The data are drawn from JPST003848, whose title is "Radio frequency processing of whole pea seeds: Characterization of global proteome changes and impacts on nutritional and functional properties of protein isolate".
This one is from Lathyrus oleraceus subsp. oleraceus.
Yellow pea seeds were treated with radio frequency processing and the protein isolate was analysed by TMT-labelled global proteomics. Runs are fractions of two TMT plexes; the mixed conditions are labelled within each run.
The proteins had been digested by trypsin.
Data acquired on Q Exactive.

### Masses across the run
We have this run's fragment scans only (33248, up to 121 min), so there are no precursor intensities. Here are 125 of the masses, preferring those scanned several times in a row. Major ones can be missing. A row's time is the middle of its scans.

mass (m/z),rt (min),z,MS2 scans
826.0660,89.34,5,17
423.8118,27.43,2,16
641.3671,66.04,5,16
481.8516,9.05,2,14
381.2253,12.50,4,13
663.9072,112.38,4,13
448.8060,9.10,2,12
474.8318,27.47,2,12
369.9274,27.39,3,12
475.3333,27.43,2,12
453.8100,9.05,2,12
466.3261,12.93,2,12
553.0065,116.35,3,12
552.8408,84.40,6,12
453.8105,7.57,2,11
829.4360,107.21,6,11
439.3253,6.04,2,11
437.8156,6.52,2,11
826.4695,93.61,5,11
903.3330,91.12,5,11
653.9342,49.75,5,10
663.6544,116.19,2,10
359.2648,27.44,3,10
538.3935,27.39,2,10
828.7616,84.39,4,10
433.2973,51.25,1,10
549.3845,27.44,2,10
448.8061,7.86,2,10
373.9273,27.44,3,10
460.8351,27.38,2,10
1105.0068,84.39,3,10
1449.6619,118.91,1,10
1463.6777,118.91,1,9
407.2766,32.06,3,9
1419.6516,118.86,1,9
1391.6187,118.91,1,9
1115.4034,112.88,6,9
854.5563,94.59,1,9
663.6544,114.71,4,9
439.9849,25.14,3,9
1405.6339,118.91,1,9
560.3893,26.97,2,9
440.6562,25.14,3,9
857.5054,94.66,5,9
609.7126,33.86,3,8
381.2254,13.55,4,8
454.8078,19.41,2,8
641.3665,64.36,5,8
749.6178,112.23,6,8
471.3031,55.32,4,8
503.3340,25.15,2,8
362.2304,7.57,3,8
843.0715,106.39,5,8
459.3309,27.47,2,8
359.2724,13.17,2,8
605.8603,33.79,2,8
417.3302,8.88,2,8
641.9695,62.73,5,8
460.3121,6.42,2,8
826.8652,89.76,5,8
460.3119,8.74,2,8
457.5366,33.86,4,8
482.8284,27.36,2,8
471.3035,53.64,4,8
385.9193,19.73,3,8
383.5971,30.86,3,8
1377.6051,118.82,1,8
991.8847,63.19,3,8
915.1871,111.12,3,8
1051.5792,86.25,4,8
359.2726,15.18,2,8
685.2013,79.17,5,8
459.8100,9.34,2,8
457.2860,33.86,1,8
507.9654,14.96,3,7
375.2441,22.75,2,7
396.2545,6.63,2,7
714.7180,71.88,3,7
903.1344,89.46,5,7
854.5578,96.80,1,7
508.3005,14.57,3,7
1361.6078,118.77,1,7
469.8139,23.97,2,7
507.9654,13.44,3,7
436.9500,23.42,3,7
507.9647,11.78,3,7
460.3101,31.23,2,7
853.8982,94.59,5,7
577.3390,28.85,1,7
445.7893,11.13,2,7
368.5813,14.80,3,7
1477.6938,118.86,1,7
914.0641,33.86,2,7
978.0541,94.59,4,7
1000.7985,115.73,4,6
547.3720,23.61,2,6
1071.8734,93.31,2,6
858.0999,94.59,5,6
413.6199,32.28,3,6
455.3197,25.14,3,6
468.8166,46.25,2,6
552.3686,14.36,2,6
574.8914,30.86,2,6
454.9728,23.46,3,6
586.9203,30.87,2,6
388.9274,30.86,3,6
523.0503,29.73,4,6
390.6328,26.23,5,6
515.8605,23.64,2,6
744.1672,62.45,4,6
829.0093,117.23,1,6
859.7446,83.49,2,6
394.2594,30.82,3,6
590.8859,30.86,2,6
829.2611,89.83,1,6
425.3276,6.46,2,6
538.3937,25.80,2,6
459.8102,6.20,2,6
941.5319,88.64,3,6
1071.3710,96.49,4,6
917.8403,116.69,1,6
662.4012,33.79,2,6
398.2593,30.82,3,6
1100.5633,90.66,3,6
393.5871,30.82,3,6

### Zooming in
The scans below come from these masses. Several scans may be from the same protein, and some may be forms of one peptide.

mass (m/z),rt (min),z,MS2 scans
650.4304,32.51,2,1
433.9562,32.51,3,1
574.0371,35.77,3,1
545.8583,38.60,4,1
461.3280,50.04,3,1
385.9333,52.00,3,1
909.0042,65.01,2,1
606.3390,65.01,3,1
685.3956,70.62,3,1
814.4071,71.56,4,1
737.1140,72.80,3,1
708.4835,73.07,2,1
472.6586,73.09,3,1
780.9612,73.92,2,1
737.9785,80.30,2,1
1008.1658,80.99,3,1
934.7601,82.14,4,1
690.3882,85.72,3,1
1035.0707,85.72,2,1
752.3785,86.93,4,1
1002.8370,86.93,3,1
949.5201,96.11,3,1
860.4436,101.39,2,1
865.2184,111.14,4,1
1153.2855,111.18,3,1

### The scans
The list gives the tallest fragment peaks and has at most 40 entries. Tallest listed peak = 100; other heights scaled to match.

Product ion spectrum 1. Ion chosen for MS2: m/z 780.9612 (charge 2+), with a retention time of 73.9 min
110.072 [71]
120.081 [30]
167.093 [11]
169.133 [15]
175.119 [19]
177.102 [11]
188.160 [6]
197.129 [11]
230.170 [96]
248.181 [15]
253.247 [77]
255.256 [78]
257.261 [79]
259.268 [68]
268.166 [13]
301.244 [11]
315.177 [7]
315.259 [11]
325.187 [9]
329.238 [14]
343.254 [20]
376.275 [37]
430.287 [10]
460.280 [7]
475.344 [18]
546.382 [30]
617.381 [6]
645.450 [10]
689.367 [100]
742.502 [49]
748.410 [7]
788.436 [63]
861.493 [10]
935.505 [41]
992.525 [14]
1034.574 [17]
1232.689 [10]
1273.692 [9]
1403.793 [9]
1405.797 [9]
Match: (+229.16)-VMTQPINLIFR (prob. 0.90)
From: Probable small nuclear ribonucleoprotein E (KIW84_060363, A0A9D4VZZ0)
Peak labels: y1 at 175.119, y10 at 1232.689, b1 at 329.238, b2 at 460.280, a1 at 301.244, F immonium at 120.081, cleaved tag at 230.170

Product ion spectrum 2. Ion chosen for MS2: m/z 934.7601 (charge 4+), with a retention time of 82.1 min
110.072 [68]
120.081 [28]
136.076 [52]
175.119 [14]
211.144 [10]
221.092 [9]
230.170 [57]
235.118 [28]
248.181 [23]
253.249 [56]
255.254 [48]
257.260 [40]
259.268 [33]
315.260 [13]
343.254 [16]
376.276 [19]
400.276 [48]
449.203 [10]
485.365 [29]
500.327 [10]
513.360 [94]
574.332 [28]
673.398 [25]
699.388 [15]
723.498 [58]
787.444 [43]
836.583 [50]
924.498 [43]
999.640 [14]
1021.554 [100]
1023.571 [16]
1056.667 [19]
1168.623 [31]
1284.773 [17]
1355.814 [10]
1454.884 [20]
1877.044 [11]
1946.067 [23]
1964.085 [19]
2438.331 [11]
Match: (+229.16)-LGIPLIYGIDAVHGNNSVYGATIFPHNVGLGATR (prob. 0.99)
From: Beta-glucosidase (KIW84_054576, A0A9D5AIJ7)
Peak labels: y1 at 175.119, y6 at 574.332, y7 at 673.398, y8 at 787.444, y9 at 924.498, y10 at 1021.554, y11 at 1168.623, b1 at 343.254, b2 at 400.276, b3 at 513.360, b5 at 723.498, b6 at 836.583, b7 at 999.640, b8 at 1056.667, b10 at 1284.773, b11 at 1355.814, b12 at 1454.884, b16 at 1877.044, b17 at 1964.085, b17-H2O at 1946.067, b18-NH3++ at 1023.571, a1 at 315.260, a3 at 485.365, IP internal at 211.144, YG internal at 221.092, PH internal at 235.118, YGID internal at 449.203, H immonium at 110.072, F immonium at 120.081, Y immonium at 136.076, cleaved tag at 230.170

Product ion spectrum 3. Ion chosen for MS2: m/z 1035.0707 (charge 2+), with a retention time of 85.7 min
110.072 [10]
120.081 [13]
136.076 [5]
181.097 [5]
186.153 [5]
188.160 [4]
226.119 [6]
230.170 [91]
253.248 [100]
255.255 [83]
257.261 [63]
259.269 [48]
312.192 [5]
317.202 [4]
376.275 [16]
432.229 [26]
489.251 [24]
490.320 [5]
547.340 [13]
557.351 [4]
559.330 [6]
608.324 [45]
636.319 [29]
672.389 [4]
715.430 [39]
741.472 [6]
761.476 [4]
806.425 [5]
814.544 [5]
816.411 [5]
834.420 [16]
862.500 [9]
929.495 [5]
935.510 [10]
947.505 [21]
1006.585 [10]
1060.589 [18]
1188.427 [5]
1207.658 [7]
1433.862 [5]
Match: (+229.16)-SDGFPTLLFFPAGNK(+229.16) (prob. 0.90)
From: Protein disulfide-isomerase (KIW84_057702, A0A9D4X3V5)
Peak labels: y1 at 376.275, y2 at 490.320, y3 at 547.340, y5 at 715.430, y6 at 862.500, b1 at 317.202, b2 at 432.229, b3 at 489.251, b4 at 636.319, b6 at 834.420, b7 at 947.505, b8 at 1060.589, b9 at 1207.658, b6-H2O at 816.411, b7-H2O at 929.495, a4 at 608.324, a6 at 806.425, PAG internal at 226.119, PTL internal at 312.192, F immonium at 120.081, cleaved tag at 230.170

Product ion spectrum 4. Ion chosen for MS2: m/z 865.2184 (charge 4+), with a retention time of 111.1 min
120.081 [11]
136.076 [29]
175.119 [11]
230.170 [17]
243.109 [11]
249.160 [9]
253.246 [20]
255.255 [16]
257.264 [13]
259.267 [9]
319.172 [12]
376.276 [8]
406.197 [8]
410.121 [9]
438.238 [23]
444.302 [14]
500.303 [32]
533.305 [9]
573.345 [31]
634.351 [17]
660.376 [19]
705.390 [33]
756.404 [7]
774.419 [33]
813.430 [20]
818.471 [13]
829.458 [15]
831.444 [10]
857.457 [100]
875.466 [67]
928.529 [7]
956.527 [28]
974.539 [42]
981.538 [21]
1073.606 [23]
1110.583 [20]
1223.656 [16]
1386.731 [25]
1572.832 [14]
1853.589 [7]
Match: (+229.16)-TLESNTVVAGGGAVESALSVYLEYLATTLGSR (prob. 0.99)
From: T-complex protein 1 subunit alpha (KIW84_071694, A0A9D4VIY4)
Peak labels: y1 at 175.119, y3 at 319.172, y5 at 533.305, y6 at 634.351, y7 at 705.390, y8 at 818.471, y9 at 981.538, y10 at 1110.583, y11 at 1223.656, y14 at 1572.832, b2 at 444.302, b3 at 573.345, b4 at 660.376, b5 at 774.419, b6 at 875.466, b7 at 974.539, b8 at 1073.606, b13 at 1386.731, b5-H2O at 756.404, b6-H2O at 857.457, b7-H2O at 956.527, AGGG internal at 243.109, YLE internal at 406.197, Y immonium at 136.076, cleaved tag at 230.170

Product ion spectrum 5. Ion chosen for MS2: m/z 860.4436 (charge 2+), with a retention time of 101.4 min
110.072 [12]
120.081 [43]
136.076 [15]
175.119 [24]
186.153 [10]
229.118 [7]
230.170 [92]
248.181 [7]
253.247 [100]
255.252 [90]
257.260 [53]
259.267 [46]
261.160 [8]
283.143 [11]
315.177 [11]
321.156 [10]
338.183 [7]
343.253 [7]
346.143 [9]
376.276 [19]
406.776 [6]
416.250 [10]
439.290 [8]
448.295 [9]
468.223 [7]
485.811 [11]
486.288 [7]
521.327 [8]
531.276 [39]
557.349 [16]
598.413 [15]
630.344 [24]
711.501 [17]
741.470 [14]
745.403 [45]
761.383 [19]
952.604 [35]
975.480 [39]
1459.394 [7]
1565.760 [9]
Match: (+229.16)-WDVMVDLFFYR (prob. 0.99)
From: Small ribosomal subunit protein uS2 (KIW84_023188, A0A9D4YD50)
Peak labels: y1 at 175.119, y2 at 338.183, y5 at 745.403, b1 at 416.250, b2 at 531.276, b3 at 630.344, b4 at 761.383, b6 at 975.480, y2-NH3 at 321.156, y3-NH3 at 468.223, DVM internal at 346.143, F immonium at 120.081, Y immonium at 136.076, cleaved tag at 230.170

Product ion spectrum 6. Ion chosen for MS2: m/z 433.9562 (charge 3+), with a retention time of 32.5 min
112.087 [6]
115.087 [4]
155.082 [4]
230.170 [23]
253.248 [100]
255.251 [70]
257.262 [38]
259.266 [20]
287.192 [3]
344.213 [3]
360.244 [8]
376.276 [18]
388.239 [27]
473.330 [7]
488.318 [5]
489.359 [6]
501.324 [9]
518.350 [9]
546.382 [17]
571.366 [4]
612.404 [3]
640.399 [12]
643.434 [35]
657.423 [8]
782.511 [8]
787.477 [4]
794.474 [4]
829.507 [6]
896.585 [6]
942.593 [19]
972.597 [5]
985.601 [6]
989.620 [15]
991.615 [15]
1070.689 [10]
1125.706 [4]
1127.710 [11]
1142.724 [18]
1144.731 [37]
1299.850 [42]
Match: (+229.16)-GTIRPGLK(+229.16) (prob. 0.99)
From: Small ribosomal subunit protein uS2 (KIW84_023188, A0A9D4YD50)
Peak labels: y1 at 376.276, y2 at 489.359, y3 at 546.382, y4 at 643.434, b1 at 287.192, b2 at 388.239, b3 at 501.324, b4 at 657.423, y5-NH3 at 782.511, b4-NH3 at 640.399, b6-NH3 at 794.474, a2 at 360.244, a3 at 473.330, precursor at 1299.850, R-NH3 immonium at 112.087, cleaved tag at 230.170

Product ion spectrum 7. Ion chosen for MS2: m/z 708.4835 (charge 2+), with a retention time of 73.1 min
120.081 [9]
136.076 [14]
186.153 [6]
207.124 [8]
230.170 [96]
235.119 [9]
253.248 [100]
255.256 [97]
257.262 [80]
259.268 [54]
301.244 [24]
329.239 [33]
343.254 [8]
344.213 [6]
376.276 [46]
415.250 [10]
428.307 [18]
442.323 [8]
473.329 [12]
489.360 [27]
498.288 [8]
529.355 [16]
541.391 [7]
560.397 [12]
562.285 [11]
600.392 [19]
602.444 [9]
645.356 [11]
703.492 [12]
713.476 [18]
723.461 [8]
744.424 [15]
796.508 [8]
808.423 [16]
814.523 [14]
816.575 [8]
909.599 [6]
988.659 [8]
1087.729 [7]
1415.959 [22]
Match: (+229.16)-VVTALTLLK(+229.16) (prob. 0.99)
From: Proteasome subunit beta (KIW84_035184, A0A9D5B5E5)
Peak labels: y1 at 376.276, y2 at 489.360, y3 at 602.444, y4 at 703.492, y5 at 816.575, y7 at 988.659, y8 at 1087.729, b1 at 329.239, b2 at 428.307, b3 at 529.355, b4 at 600.392, b5 at 713.476, b6 at 814.523, b6-H2O at 796.508, b7-H2O at 909.599, a1 at 301.244, precursor at 1415.959, cleaved tag at 230.170

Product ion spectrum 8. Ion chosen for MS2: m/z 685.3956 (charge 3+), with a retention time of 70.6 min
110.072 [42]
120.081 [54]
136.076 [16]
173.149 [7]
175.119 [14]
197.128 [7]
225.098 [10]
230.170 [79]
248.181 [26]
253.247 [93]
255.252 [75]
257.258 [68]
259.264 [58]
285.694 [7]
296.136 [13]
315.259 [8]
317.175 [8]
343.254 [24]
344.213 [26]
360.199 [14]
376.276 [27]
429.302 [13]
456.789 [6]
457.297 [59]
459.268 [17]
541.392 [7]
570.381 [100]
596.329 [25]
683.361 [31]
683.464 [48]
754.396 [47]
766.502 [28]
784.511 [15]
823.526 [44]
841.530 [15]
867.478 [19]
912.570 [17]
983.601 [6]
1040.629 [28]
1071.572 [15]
Match: (+229.16)-NILITGAAGFIASHVANR (prob. 0.99)
From: UDP-glucose 4,6-dehydratase (KIW84_010041, A0A9D4YIV4)
Peak labels: y1 at 175.119, y3 at 360.199, y4 at 459.268, y5 at 596.329, y6 at 683.361, y7 at 754.396, y8 at 867.478, y10 at 1071.572, b1 at 344.213, b2 at 457.297, b3 at 570.381, b4 at 683.464, b5 at 784.511, b6 at 841.530, b7 at 912.570, b8 at 983.601, b9 at 1040.629, b5-H2O at 766.502, b6-H2O at 823.526, a2 at 429.302, SH internal at 225.098, ASH internal at 296.136, H immonium at 110.072, F immonium at 120.081, cleaved tag at 230.170

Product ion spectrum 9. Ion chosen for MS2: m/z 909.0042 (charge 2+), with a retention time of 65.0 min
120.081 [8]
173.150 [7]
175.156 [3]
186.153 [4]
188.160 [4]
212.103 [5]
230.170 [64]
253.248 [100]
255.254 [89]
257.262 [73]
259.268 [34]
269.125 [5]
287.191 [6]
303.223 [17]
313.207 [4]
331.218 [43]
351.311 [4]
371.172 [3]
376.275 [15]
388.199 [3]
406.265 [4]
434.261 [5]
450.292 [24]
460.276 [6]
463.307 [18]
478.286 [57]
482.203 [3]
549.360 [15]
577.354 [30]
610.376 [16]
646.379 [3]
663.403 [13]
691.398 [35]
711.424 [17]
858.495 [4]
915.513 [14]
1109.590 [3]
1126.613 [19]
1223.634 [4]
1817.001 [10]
Match: (+229.16)-TFVNPNGFTFSK(+229.16) (prob. 0.99)
From: Proteasome subunit beta (KIW84_035184, A0A9D5B5E5)
Peak labels: y1 at 376.275, y2 at 463.307, y3 at 610.376, y4 at 711.424, y5 at 858.495, y6 at 915.513, y8 at 1126.613, b1 at 331.218, b2 at 478.286, b3 at 577.354, b4 at 691.398, y8-NH3 at 1109.590, y9-NH3 at 1223.634, b2-H2O at 460.276, a1 at 303.223, a2 at 450.292, a3 at 549.360, a4 at 663.403, precursor at 1817.001, NP internal at 212.103, PNG internal at 269.125, F immonium at 120.081, cleaved tag at 230.170

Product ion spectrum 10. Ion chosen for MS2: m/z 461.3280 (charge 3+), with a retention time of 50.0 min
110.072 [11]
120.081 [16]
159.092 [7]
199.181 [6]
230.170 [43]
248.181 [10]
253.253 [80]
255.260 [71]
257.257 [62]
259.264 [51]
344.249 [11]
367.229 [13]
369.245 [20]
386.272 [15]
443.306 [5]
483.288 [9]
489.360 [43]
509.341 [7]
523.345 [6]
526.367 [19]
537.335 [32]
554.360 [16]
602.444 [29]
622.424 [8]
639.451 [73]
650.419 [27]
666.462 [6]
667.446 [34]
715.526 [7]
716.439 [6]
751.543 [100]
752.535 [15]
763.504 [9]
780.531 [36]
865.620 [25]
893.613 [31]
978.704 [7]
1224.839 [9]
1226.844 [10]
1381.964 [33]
Match: (+229.16)-RPALILIK(+229.16) (prob. 0.99)
From: Protein disulfide-isomerase (KIW84_057702, A0A9D4X3V5)
Peak labels: y2 at 489.360, y3 at 602.444, y4 at 715.526, b1 at 386.272, b3 at 554.360, b4 at 667.446, b5 at 780.531, b6 at 893.613, b3-NH3 at 537.335, b4-NH3 at 650.419, b5-NH3 at 763.504, a3 at 526.367, a4 at 639.451, a5 at 752.535, a6 at 865.620, precursor at 1381.964, cleaved tag at 230.170

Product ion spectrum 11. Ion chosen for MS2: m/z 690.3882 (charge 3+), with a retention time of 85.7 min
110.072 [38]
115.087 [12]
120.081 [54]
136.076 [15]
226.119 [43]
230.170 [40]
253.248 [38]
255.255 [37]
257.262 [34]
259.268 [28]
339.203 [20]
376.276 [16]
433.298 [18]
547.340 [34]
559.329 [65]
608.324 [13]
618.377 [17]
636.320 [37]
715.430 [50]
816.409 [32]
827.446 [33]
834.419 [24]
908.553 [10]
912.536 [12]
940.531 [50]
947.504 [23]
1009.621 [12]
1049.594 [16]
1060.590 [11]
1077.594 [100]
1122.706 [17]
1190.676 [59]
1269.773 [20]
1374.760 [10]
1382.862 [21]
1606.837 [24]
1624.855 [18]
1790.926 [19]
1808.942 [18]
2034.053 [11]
Same neutral mass as scan 3, at another charge and at about the same time. Shared peaks include scan 3's b4, b6, b7, b8, y1, y3 and y5.
Match: (+229.16)-SDGFPTLLFFPAGNK(+229.16) (prob. 0.98)
From: Protein disulfide-isomerase (KIW84_057702, A0A9D4X3V5)
Peak labels: y1 at 376.276, y3 at 547.340, y4 at 618.377, y5 at 715.430, b4 at 636.320, b6 at 834.419, b7 at 947.504, b8 at 1060.590, b6-H2O at 816.409, a4 at 608.324, PAG internal at 226.119, F immonium at 120.081, cleaved tag at 230.170

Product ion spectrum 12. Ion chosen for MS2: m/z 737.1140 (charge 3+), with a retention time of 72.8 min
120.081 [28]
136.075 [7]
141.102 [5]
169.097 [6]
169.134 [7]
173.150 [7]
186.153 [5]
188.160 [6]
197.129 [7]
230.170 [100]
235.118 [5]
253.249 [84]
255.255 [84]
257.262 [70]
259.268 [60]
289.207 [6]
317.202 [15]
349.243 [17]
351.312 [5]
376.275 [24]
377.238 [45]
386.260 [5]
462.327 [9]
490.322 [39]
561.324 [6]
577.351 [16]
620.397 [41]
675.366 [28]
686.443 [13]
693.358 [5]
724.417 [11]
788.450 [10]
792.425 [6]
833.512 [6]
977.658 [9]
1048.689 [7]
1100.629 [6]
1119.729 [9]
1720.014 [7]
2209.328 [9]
Match: (+229.16)-FLPVFQEAAK(+229.16)PFK(+229.16) (prob. 0.99)
From: Protein disulfide-isomerase (KIW84_057702, A0A9D4X3V5)
Peak labels: y1 at 376.275, y3 at 620.397, y4 at 977.658, y5 at 1048.689, y6 at 1119.729, y11 at 1720.014, b1 at 377.238, b2 at 490.322, b4 at 686.443, b5 at 833.512, a1 at 349.243, a2 at 462.327, precursor at 2209.328, F immonium at 120.081, cleaved tag at 230.170

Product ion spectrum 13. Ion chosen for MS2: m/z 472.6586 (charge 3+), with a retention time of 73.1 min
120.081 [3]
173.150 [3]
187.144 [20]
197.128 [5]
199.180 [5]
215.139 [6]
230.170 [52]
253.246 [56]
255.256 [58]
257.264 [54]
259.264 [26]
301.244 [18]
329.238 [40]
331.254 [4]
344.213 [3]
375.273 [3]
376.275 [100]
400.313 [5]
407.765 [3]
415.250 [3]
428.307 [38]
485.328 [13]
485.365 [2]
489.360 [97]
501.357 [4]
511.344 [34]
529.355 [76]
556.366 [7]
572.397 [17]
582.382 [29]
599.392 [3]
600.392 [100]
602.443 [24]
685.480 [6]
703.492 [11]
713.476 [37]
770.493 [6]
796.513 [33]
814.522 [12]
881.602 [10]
Same neutral mass as scan 7, at another charge and at about the same time. Shared peaks include that scan's b3, b4, b5, b6, y1, y2, y3 and y4.
Match: (+229.16)-VVTALTLLK(+229.16) (prob. 0.99)
From: Proteasome subunit beta (KIW84_035184, A0A9D5B5E5)
Peak labels: y1 at 376.275, y2 at 489.360, y3 at 602.443, y4 at 703.492, b1 at 329.238, b2 at 428.307, b3 at 529.355, b4 at 600.392, b5 at 713.476, b6 at 814.522, y4-H2O at 685.480, b3-H2O at 511.344, b4-H2O at 582.382, b6-H2O at 796.513, a1 at 301.244, a2 at 400.313, a3 at 501.357, a4 at 572.397, LT-CO internal at 187.144, LT-H2O internal at 197.128, LT internal at 215.139, cleaved tag at 230.170

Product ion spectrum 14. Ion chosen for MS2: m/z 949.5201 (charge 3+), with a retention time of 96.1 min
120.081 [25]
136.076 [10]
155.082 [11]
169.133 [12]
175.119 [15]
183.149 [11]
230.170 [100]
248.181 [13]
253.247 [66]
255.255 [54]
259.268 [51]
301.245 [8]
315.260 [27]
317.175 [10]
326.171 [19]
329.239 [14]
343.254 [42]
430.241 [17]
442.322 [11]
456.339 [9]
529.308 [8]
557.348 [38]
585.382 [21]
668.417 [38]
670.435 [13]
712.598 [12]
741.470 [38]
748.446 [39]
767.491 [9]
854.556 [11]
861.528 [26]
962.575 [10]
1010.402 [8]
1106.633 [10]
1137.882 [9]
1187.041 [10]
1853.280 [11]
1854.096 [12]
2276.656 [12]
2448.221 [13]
Match: (+229.16)-LIEYITSGPVVSMAWEGVGVVPSAR (prob. 0.90)
From: Nucleoside diphosphate kinase 2, chloroplastic (NDPK2, P47923)
Peak labels: y1 at 175.119, y4 at 430.241, y5 at 529.308, b1 at 343.254, b2 at 456.339, b3 at 585.382, b4 at 748.446, b5 at 861.528, b6 at 962.575, b8 at 1106.633, a1 at 315.260, Y immonium at 136.076, cleaved tag at 230.170

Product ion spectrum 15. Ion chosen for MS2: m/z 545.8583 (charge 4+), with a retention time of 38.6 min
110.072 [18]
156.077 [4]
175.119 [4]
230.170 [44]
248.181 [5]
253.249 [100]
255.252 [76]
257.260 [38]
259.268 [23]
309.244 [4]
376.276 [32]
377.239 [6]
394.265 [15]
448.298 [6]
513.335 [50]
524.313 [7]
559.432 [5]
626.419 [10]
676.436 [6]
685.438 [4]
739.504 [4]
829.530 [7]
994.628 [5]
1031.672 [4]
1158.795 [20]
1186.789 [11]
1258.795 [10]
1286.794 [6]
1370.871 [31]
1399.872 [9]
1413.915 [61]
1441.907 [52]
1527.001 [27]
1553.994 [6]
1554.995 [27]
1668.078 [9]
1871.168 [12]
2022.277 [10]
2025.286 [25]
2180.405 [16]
Match: (+229.16)-K(+229.16)QNK(+229.16)PSALLHK(+229.16) (prob. 0.99)
From: 60S ribosomal protein L28-2 (KIW84_058102, A0A9D5ANL3)
Peak labels: y1 at 376.276, y2 at 513.335, y3 at 626.419, y4 at 739.504, y7 at 994.628, b3 at 829.530, b4 at 1186.789, b6 at 1370.871, b7 at 1441.907, b8 at 1554.995, b9 at 1668.078, a1 at 559.432, a4 at 1158.795, a7 at 1413.915, a8 at 1527.001, precursor at 2180.405, H immonium at 110.072, cleaved tag at 230.170

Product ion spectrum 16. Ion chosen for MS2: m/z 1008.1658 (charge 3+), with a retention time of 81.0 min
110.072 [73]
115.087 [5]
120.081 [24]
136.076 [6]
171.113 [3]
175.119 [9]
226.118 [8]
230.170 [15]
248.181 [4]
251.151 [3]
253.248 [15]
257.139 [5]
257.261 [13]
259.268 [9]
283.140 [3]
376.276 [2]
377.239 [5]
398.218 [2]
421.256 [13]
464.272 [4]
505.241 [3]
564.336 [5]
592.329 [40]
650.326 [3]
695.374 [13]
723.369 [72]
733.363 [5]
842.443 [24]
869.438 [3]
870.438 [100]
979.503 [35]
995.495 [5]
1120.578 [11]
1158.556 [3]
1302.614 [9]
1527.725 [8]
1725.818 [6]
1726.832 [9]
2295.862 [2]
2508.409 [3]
Match: (+229.16)-FSQMFHLIPTPQGSYYVM(+15.99)NDVFR (prob. 0.90)
From: Nuclear transport factor 2B (KIW84_052903, A0A9D4WNU8)
Peak labels: y1 at 175.119, y3 at 421.256, y5 at 650.326, b1 at 377.239, b2 at 464.272, b3 at 592.329, b4 at 723.369, b5 at 870.438, b7 at 1120.578, y6-CH4SO at 733.363, y8-CH4SO at 995.495, y9-CH4SO at 1158.556, y11-CH4SO at 1302.614, y13-CH4SO at 1527.725, y15-CH4SO at 1725.818, a3 at 564.336, a4 at 695.374, a5 at 842.443, PQ internal at 226.118, HL internal at 251.151, PQG internal at 283.140, FHL internal at 398.218, H immonium at 110.072, F immonium at 120.081, Y immonium at 136.076, cleaved tag at 230.170, y15-CH4SO M+1 at 1726.832

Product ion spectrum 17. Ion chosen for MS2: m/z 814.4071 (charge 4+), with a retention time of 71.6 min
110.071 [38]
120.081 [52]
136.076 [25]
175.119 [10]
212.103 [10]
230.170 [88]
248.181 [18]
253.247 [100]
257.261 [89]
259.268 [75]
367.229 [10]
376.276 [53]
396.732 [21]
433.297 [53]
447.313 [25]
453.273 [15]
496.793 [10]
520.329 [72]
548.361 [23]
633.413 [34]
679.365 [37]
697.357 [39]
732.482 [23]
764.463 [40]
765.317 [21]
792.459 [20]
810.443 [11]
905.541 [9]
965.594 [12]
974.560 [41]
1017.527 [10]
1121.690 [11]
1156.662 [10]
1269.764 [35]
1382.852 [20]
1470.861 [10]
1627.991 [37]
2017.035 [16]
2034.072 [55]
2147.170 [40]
Match: [+229.1629]-HTGPGILSMANSGPNTNGSQFFIC[+45.9877]TAK[+229.1629] (prob. 0.90)
From: Peptidyl-prolyl cis-trans isomerase (KIW84_030269, A0A9D5ATP2)
Peak labels: y1 at 376.276, y2 at 447.313, y3 at 548.361, y4 at 697.357, y5 at 810.443, b1 at 367.229, b6 at 792.459, b6++ at 396.732, b7 at 905.541, b7++ at 453.273, b8++ at 496.793, b8-H2O at 974.560, a6 at 764.463, GPG internal at 212.103, H immonium at 110.071, F immonium at 120.081, cleaved tag at 230.170

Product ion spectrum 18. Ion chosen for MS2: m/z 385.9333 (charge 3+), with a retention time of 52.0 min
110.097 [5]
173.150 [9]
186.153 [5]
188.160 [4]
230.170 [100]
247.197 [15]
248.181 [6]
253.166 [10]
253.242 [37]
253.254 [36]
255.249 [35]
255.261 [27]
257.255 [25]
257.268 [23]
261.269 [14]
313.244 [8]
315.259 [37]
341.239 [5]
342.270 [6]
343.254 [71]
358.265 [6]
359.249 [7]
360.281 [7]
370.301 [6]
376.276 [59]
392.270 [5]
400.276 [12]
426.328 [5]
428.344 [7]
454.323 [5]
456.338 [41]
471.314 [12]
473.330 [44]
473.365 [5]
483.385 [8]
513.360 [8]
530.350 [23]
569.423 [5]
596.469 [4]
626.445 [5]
Match: (+229.16)-ILGLGPK(+229.16) (prob. 0.90)
From: DIS3-like exonuclease 2 (KIW84_022421, A0A9D5B6M3)
Peak labels: y1 at 376.276, y2 at 473.330, y3 at 530.350, b1 at 343.254, b2 at 456.338, b3 at 513.360, b4 at 626.445, y1-H2O at 358.265, y1-NH3 at 359.249, a1 at 315.259, a2 at 428.344, cleaved tag at 230.170

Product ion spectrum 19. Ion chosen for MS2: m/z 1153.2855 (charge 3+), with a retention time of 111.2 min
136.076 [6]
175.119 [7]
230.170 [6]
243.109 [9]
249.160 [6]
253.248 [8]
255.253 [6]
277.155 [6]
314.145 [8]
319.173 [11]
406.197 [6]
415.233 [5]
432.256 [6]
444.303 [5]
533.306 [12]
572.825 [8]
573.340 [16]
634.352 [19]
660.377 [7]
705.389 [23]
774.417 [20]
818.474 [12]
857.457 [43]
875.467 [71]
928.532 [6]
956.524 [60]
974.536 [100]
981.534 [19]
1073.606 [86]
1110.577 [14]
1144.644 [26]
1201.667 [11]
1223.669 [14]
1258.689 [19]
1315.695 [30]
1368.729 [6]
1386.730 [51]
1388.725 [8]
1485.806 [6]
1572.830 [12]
Same neutral mass as scan 4, at another charge and at about the same time. Shared peaks include that scan's y5, y6, y7, y8, y9, y10, y11 and y14.
Match: (+229.16)-TLESNTVVAGGGAVESALSVYLEYLATTLGSR (prob. 0.99)
From: T-complex protein 1 subunit alpha (KIW84_071694, A0A9D4VIY4)
Peak labels: y1 at 175.119, y3 at 319.173, y4 at 432.256, y5 at 533.306, y6 at 634.352, y7 at 705.389, y8 at 818.474, y9 at 981.534, y10 at 1110.577, y11 at 1223.669, y14 at 1572.830, b2 at 444.303, b3 at 573.340, b4 at 660.377, b5 at 774.417, b6 at 875.467, b7 at 974.536, b8 at 1073.606, b9 at 1144.644, b10 at 1201.667, b11 at 1258.689, b12 at 1315.695, b13 at 1386.730, b14 at 1485.806, y4-NH3 at 415.233, b6-H2O at 857.457, b7-H2O at 956.524, b13-H2O at 1368.729, AGGG internal at 243.109, YL-CO internal at 249.160, YL internal at 277.155, YLE internal at 406.197, Y immonium at 136.076, cleaved tag at 230.170

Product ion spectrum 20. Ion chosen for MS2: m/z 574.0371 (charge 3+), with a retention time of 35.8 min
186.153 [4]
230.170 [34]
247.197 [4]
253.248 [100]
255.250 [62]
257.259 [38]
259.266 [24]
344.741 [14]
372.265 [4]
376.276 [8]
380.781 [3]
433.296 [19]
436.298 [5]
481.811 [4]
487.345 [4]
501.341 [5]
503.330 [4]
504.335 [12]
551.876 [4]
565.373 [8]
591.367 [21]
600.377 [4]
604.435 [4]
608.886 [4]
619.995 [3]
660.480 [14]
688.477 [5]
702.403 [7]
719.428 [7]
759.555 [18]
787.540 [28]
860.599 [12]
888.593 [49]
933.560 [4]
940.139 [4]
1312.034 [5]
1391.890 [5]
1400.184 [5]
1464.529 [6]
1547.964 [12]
Match: (+229.16)-K(+229.16)TVTIQSAGK(+229.16) (prob. 0.99)
From: 60S ribosomal protein L28-2 (KIW84_058102, A0A9D5ANL3)
Peak labels: y1 at 376.276, y2 at 433.296, y3 at 504.335, y4 at 591.367, y5 at 719.428, y7 at 933.560, b2 at 688.477, b2++ at 344.741, b3 at 787.540, b4 at 888.593, b5++ at 501.341, b6++ at 565.373, b7++ at 608.886, y5-NH3 at 702.403, b7-NH3++ at 600.377, a2 at 660.480, a3 at 759.555, a4 at 860.599, cleaved tag at 230.170

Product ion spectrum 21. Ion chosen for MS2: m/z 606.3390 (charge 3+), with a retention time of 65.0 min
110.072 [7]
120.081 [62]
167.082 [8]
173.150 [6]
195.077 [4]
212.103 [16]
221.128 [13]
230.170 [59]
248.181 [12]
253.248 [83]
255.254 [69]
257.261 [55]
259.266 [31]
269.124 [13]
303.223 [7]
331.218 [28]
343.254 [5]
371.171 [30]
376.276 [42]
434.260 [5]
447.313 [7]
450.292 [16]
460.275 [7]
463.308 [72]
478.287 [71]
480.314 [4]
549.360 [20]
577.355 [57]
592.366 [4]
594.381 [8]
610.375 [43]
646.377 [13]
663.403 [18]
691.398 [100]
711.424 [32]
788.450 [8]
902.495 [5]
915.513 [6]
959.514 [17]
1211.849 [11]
Same neutral mass as scan 9, at another charge and at about the same time. Shared peaks include that scan's b2, b3, b4, y1, y2, y3, y4 and y6.
Match: (+229.16)-TFVNPNGFTFSK(+229.16) (prob. 0.99)
From: Proteasome subunit beta (KIW84_035184, A0A9D5B5E5)
Peak labels: y1 at 376.276, y2 at 463.308, y3 at 610.375, y4 at 711.424, y6 at 915.513, b1 at 331.218, b2 at 478.287, b3 at 577.355, b4 at 691.398, b5 at 788.450, b6 at 902.495, b7 at 959.514, y3-H2O at 592.366, b2-H2O at 460.275, a1 at 303.223, a2 at 450.292, a3 at 549.360, a4 at 663.403, NP internal at 212.103, PNG internal at 269.124, F immonium at 120.081, cleaved tag at 230.170

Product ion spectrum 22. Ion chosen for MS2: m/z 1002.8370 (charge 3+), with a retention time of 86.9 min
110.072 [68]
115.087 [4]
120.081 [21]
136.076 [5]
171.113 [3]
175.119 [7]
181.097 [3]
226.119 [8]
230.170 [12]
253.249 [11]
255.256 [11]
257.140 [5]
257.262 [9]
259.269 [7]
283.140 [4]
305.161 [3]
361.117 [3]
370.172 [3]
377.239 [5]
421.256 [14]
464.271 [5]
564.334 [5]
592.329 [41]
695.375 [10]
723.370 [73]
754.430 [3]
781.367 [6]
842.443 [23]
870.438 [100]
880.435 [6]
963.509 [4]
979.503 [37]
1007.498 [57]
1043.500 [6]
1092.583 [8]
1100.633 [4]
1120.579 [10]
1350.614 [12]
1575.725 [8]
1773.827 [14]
Compared with scan 16, the neutral mass is about 15.99 Da lighter. Shared peaks include that scan's b1, b2, b3, b4, b5, b7, y1 and y3.
Match: (+229.16)-FSQMFHLIPTPQGSYYVMNDVFR (prob. 0.99)
From: Nuclear transport factor 2B (KIW84_052903, A0A9D4WNU8)
Peak labels: y1 at 175.119, y3 at 421.256, y6 at 781.367, y7 at 880.435, y8 at 1043.500, y11 at 1350.614, y13 at 1575.725, y15 at 1773.827, b1 at 377.239, b2 at 464.271, b3 at 592.329, b4 at 723.370, b5 at 870.438, b6 at 1007.498, b7 at 1120.579, y2-NH3 at 305.161, a3 at 564.334, a4 at 695.375, a5 at 842.443, a6 at 979.503, a7 at 1092.583, PQ internal at 226.119, PQG internal at 283.140, MND internal at 361.117, PQGS internal at 370.172, H immonium at 110.072, F immonium at 120.081, Y immonium at 136.076, cleaved tag at 230.170

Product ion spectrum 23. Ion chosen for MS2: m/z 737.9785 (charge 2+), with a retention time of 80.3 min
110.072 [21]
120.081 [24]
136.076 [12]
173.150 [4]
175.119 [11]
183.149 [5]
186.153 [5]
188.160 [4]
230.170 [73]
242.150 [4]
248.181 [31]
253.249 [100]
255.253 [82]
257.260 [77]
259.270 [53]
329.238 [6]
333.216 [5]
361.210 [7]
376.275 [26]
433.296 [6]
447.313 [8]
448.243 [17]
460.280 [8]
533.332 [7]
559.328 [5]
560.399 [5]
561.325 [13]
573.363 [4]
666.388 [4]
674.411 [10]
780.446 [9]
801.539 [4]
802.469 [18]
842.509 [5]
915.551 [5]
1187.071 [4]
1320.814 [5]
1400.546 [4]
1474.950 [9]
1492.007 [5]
Match: (+229.16)-MSLIQLLAK(+229.16) (prob. 0.99)
From: Cytidyltransferase-like domain-containing protein (KIW84_066017, A0A9D4WFV4)
Peak labels: y1 at 376.275, y2 at 447.313, y3 at 560.399, y5 at 801.539, b1 at 361.210, b2 at 448.243, b3 at 561.325, b4 at 674.411, b5 at 802.469, b6 at 915.551, a1 at 333.216, a3 at 533.332, precursor at 1474.950, cleaved tag at 230.170

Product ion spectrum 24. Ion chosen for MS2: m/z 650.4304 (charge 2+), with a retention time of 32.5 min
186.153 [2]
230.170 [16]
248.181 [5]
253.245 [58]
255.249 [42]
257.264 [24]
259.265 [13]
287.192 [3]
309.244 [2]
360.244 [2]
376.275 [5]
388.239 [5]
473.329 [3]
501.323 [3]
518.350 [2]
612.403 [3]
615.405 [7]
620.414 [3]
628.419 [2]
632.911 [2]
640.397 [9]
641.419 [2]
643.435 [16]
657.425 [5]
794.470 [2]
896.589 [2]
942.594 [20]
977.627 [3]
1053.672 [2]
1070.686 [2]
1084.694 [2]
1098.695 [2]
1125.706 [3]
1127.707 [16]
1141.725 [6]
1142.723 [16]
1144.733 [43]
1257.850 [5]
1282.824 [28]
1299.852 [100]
Same neutral mass as scan 6, in a different charge state and at about the same time. Shared peaks include that scan's b1, b2, b3, b4, y1 and y4.
Match: (+229.16)-GTIRPGLK(+229.16) (prob. 0.90)
From: Small ribosomal subunit protein uS2 (KIW84_023188, A0A9D4YD50)
Peak labels: y1 at 376.275, y4 at 643.435, b1 at 287.192, b2 at 388.239, b3 at 501.323, b4 at 657.425, b4-NH3 at 640.397, b6-NH3 at 794.470, a2 at 360.244, a3 at 473.329, precursor-H2O++ at 641.419, precursor at 1299.852, cleaved tag at 230.170

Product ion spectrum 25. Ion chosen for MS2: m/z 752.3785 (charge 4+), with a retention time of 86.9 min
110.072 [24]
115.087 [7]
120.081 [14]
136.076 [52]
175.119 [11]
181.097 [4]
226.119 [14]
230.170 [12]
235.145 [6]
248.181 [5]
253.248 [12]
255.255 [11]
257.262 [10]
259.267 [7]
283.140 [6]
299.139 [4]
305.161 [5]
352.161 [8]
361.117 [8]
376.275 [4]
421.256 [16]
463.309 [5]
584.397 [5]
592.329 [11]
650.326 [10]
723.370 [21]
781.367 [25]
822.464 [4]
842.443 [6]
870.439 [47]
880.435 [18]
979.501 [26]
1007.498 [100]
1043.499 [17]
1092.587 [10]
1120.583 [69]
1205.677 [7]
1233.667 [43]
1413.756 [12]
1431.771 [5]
The same neutral mass as scan 22, in a different charge state and at about the same time. Shared peaks include that scan's b5, b6, b7, y1, y3, y6, y7 and y8.
Match: (+229.16)-FSQMFHLIPTPQGSYYVMNDVFR (prob. 0.99)
From: Nuclear transport factor 2B (KIW84_052903, A0A9D4WNU8)
Peak labels: y1 at 175.119, y3 at 421.256, y5 at 650.326, y6 at 781.367, y7 at 880.435, y8 at 1043.499, b3 at 592.329, b4 at 723.370, b5 at 870.439, b6 at 1007.498, b7 at 1120.583, b8 at 1233.667, b10 at 1431.771, y2-NH3 at 305.161, b10-H2O at 1413.756, a5 at 842.443, a6 at 979.501, a7 at 1092.587, a8 at 1205.677, PQ internal at 226.119, PQG internal at 283.140, MND internal at 361.117, H immonium at 110.072, F immonium at 120.081, Y immonium at 136.076, cleaved tag at 230.170

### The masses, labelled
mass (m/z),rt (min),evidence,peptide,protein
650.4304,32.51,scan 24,(+229.16)-GTIRPGLK(+229.16),Small ribosomal subunit protein uS2 (A0A9D4YD50)
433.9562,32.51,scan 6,(+229.16)-GTIRPGLK(+229.16),Small ribosomal subunit protein uS2 (A0A9D4YD50)
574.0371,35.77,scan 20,(+229.16)-K(+229.16)TVTIQSAGK(+229.16),60S ribosomal protein L28-2 (A0A9D5ANL3)
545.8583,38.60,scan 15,(+229.16)-K(+229.16)QNK(+229.16)PSALLHK(+229.16),60S ribosomal protein L28-2 (A0A9D5ANL3)
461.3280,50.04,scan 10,(+229.16)-RPALILIK(+229.16),Protein disulfide-isomerase (A0A9D4X3V5)
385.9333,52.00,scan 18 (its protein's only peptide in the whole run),(+229.16)-ILGLGPK(+229.16),DIS3-like exonuclease 2 (A0A9D5B6M3) (rests on one peptide)
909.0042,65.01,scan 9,(+229.16)-TFVNPNGFTFSK(+229.16),Proteasome subunit beta (A0A9D5B5E5)
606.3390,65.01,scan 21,(+229.16)-TFVNPNGFTFSK(+229.16),Proteasome subunit beta (A0A9D5B5E5)
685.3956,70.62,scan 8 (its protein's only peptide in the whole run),(+229.16)-NILITGAAGFIASHVANR,"UDP-glucose 4,6-dehydratase (A0A9D4YIV4) (rests on one peptide)"
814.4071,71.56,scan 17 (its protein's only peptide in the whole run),[+229.1629]-HTGPGILSMANSGPNTNGSQFFIC[+45.9877]TAK[+229.1629],Peptidyl-prolyl cis-trans isomerase (A0A9D5ATP2) (rests on one peptide)
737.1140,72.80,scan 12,(+229.16)-FLPVFQEAAK(+229.16)PFK(+229.16),Protein disulfide-isomerase (A0A9D4X3V5)
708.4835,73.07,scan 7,(+229.16)-VVTALTLLK(+229.16),Proteasome subunit beta (A0A9D5B5E5)
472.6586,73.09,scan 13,(+229.16)-VVTALTLLK(+229.16),Proteasome subunit beta (A0A9D5B5E5)
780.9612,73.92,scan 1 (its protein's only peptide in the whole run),(+229.16)-VMTQPINLIFR,Probable small nuclear ribonucleoprotein E (A0A9D4VZZ0) (rests on one peptide)
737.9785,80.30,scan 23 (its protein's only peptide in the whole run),(+229.16)-MSLIQLLAK(+229.16),Cytidyltransferase-like domain-containing protein (A0A9D4WFV4) (rests on one peptide)
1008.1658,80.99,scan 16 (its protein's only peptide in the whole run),(+229.16)-FSQMFHLIPTPQGSYYVM(+15.99)NDVFR,Nuclear transport factor 2B (A0A9D4WNU8) (rests on one peptide)
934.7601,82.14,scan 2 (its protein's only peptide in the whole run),(+229.16)-LGIPLIYGIDAVHGNNSVYGATIFPHNVGLGATR,Beta-glucosidase (A0A9D5AIJ7) (rests on one peptide)
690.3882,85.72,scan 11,(+229.16)-SDGFPTLLFFPAGNK(+229.16),Protein disulfide-isomerase (A0A9D4X3V5)
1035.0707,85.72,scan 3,(+229.16)-SDGFPTLLFFPAGNK(+229.16),Protein disulfide-isomerase (A0A9D4X3V5)
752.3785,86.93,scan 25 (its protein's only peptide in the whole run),(+229.16)-FSQMFHLIPTPQGSYYVMNDVFR,Nuclear transport factor 2B (A0A9D4WNU8) (rests on one peptide)
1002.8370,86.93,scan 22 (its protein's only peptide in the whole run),(+229.16)-FSQMFHLIPTPQGSYYVMNDVFR,Nuclear transport factor 2B (A0A9D4WNU8) (rests on one peptide)
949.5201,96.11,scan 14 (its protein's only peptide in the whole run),(+229.16)-LIEYITSGPVVSMAWEGVGVVPSAR,NDPK2 (rests on one peptide)
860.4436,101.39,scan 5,(+229.16)-WDVMVDLFFYR,Small ribosomal subunit protein uS2 (A0A9D4YD50)
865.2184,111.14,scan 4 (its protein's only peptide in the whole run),(+229.16)-TLESNTVVAGGGAVESALSVYLEYLATTLGSR,T-complex protein 1 subunit alpha (A0A9D4VIY4) (rests on one peptide)
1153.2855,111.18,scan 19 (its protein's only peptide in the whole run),(+229.16)-TLESNTVVAGGGAVESALSVYLEYLATTLGSR,T-complex protein 1 subunit alpha (A0A9D4VIY4) (rests on one peptide)

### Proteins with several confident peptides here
- Scans 3, 10, 11 and 12: 3 peptides of Protein disulfide-isomerase (KIW84_057702, A0A9D4X3V5). These scans cover residues 254-261, 323-335 and 487-501 of its 568 residues.
- Scans 5, 6 and 24: 2 peptides of Small ribosomal subunit protein uS2 (KIW84_023188, A0A9D4YD50). These scans cover residues 192-210 of its 302 residues.
- Scans 7, 9, 13 and 21: 2 peptides of Proteasome subunit beta (KIW84_035184, A0A9D5B5E5). These scans cover residues 114-122 and 234-245 of its 271 residues.
- Scans 15 and 20: 2 peptides of 60S ribosomal protein L28-2 (KIW84_058102, A0A9D5ANL3). These scans cover residues 87-96 and 109-119 of its 175 residues.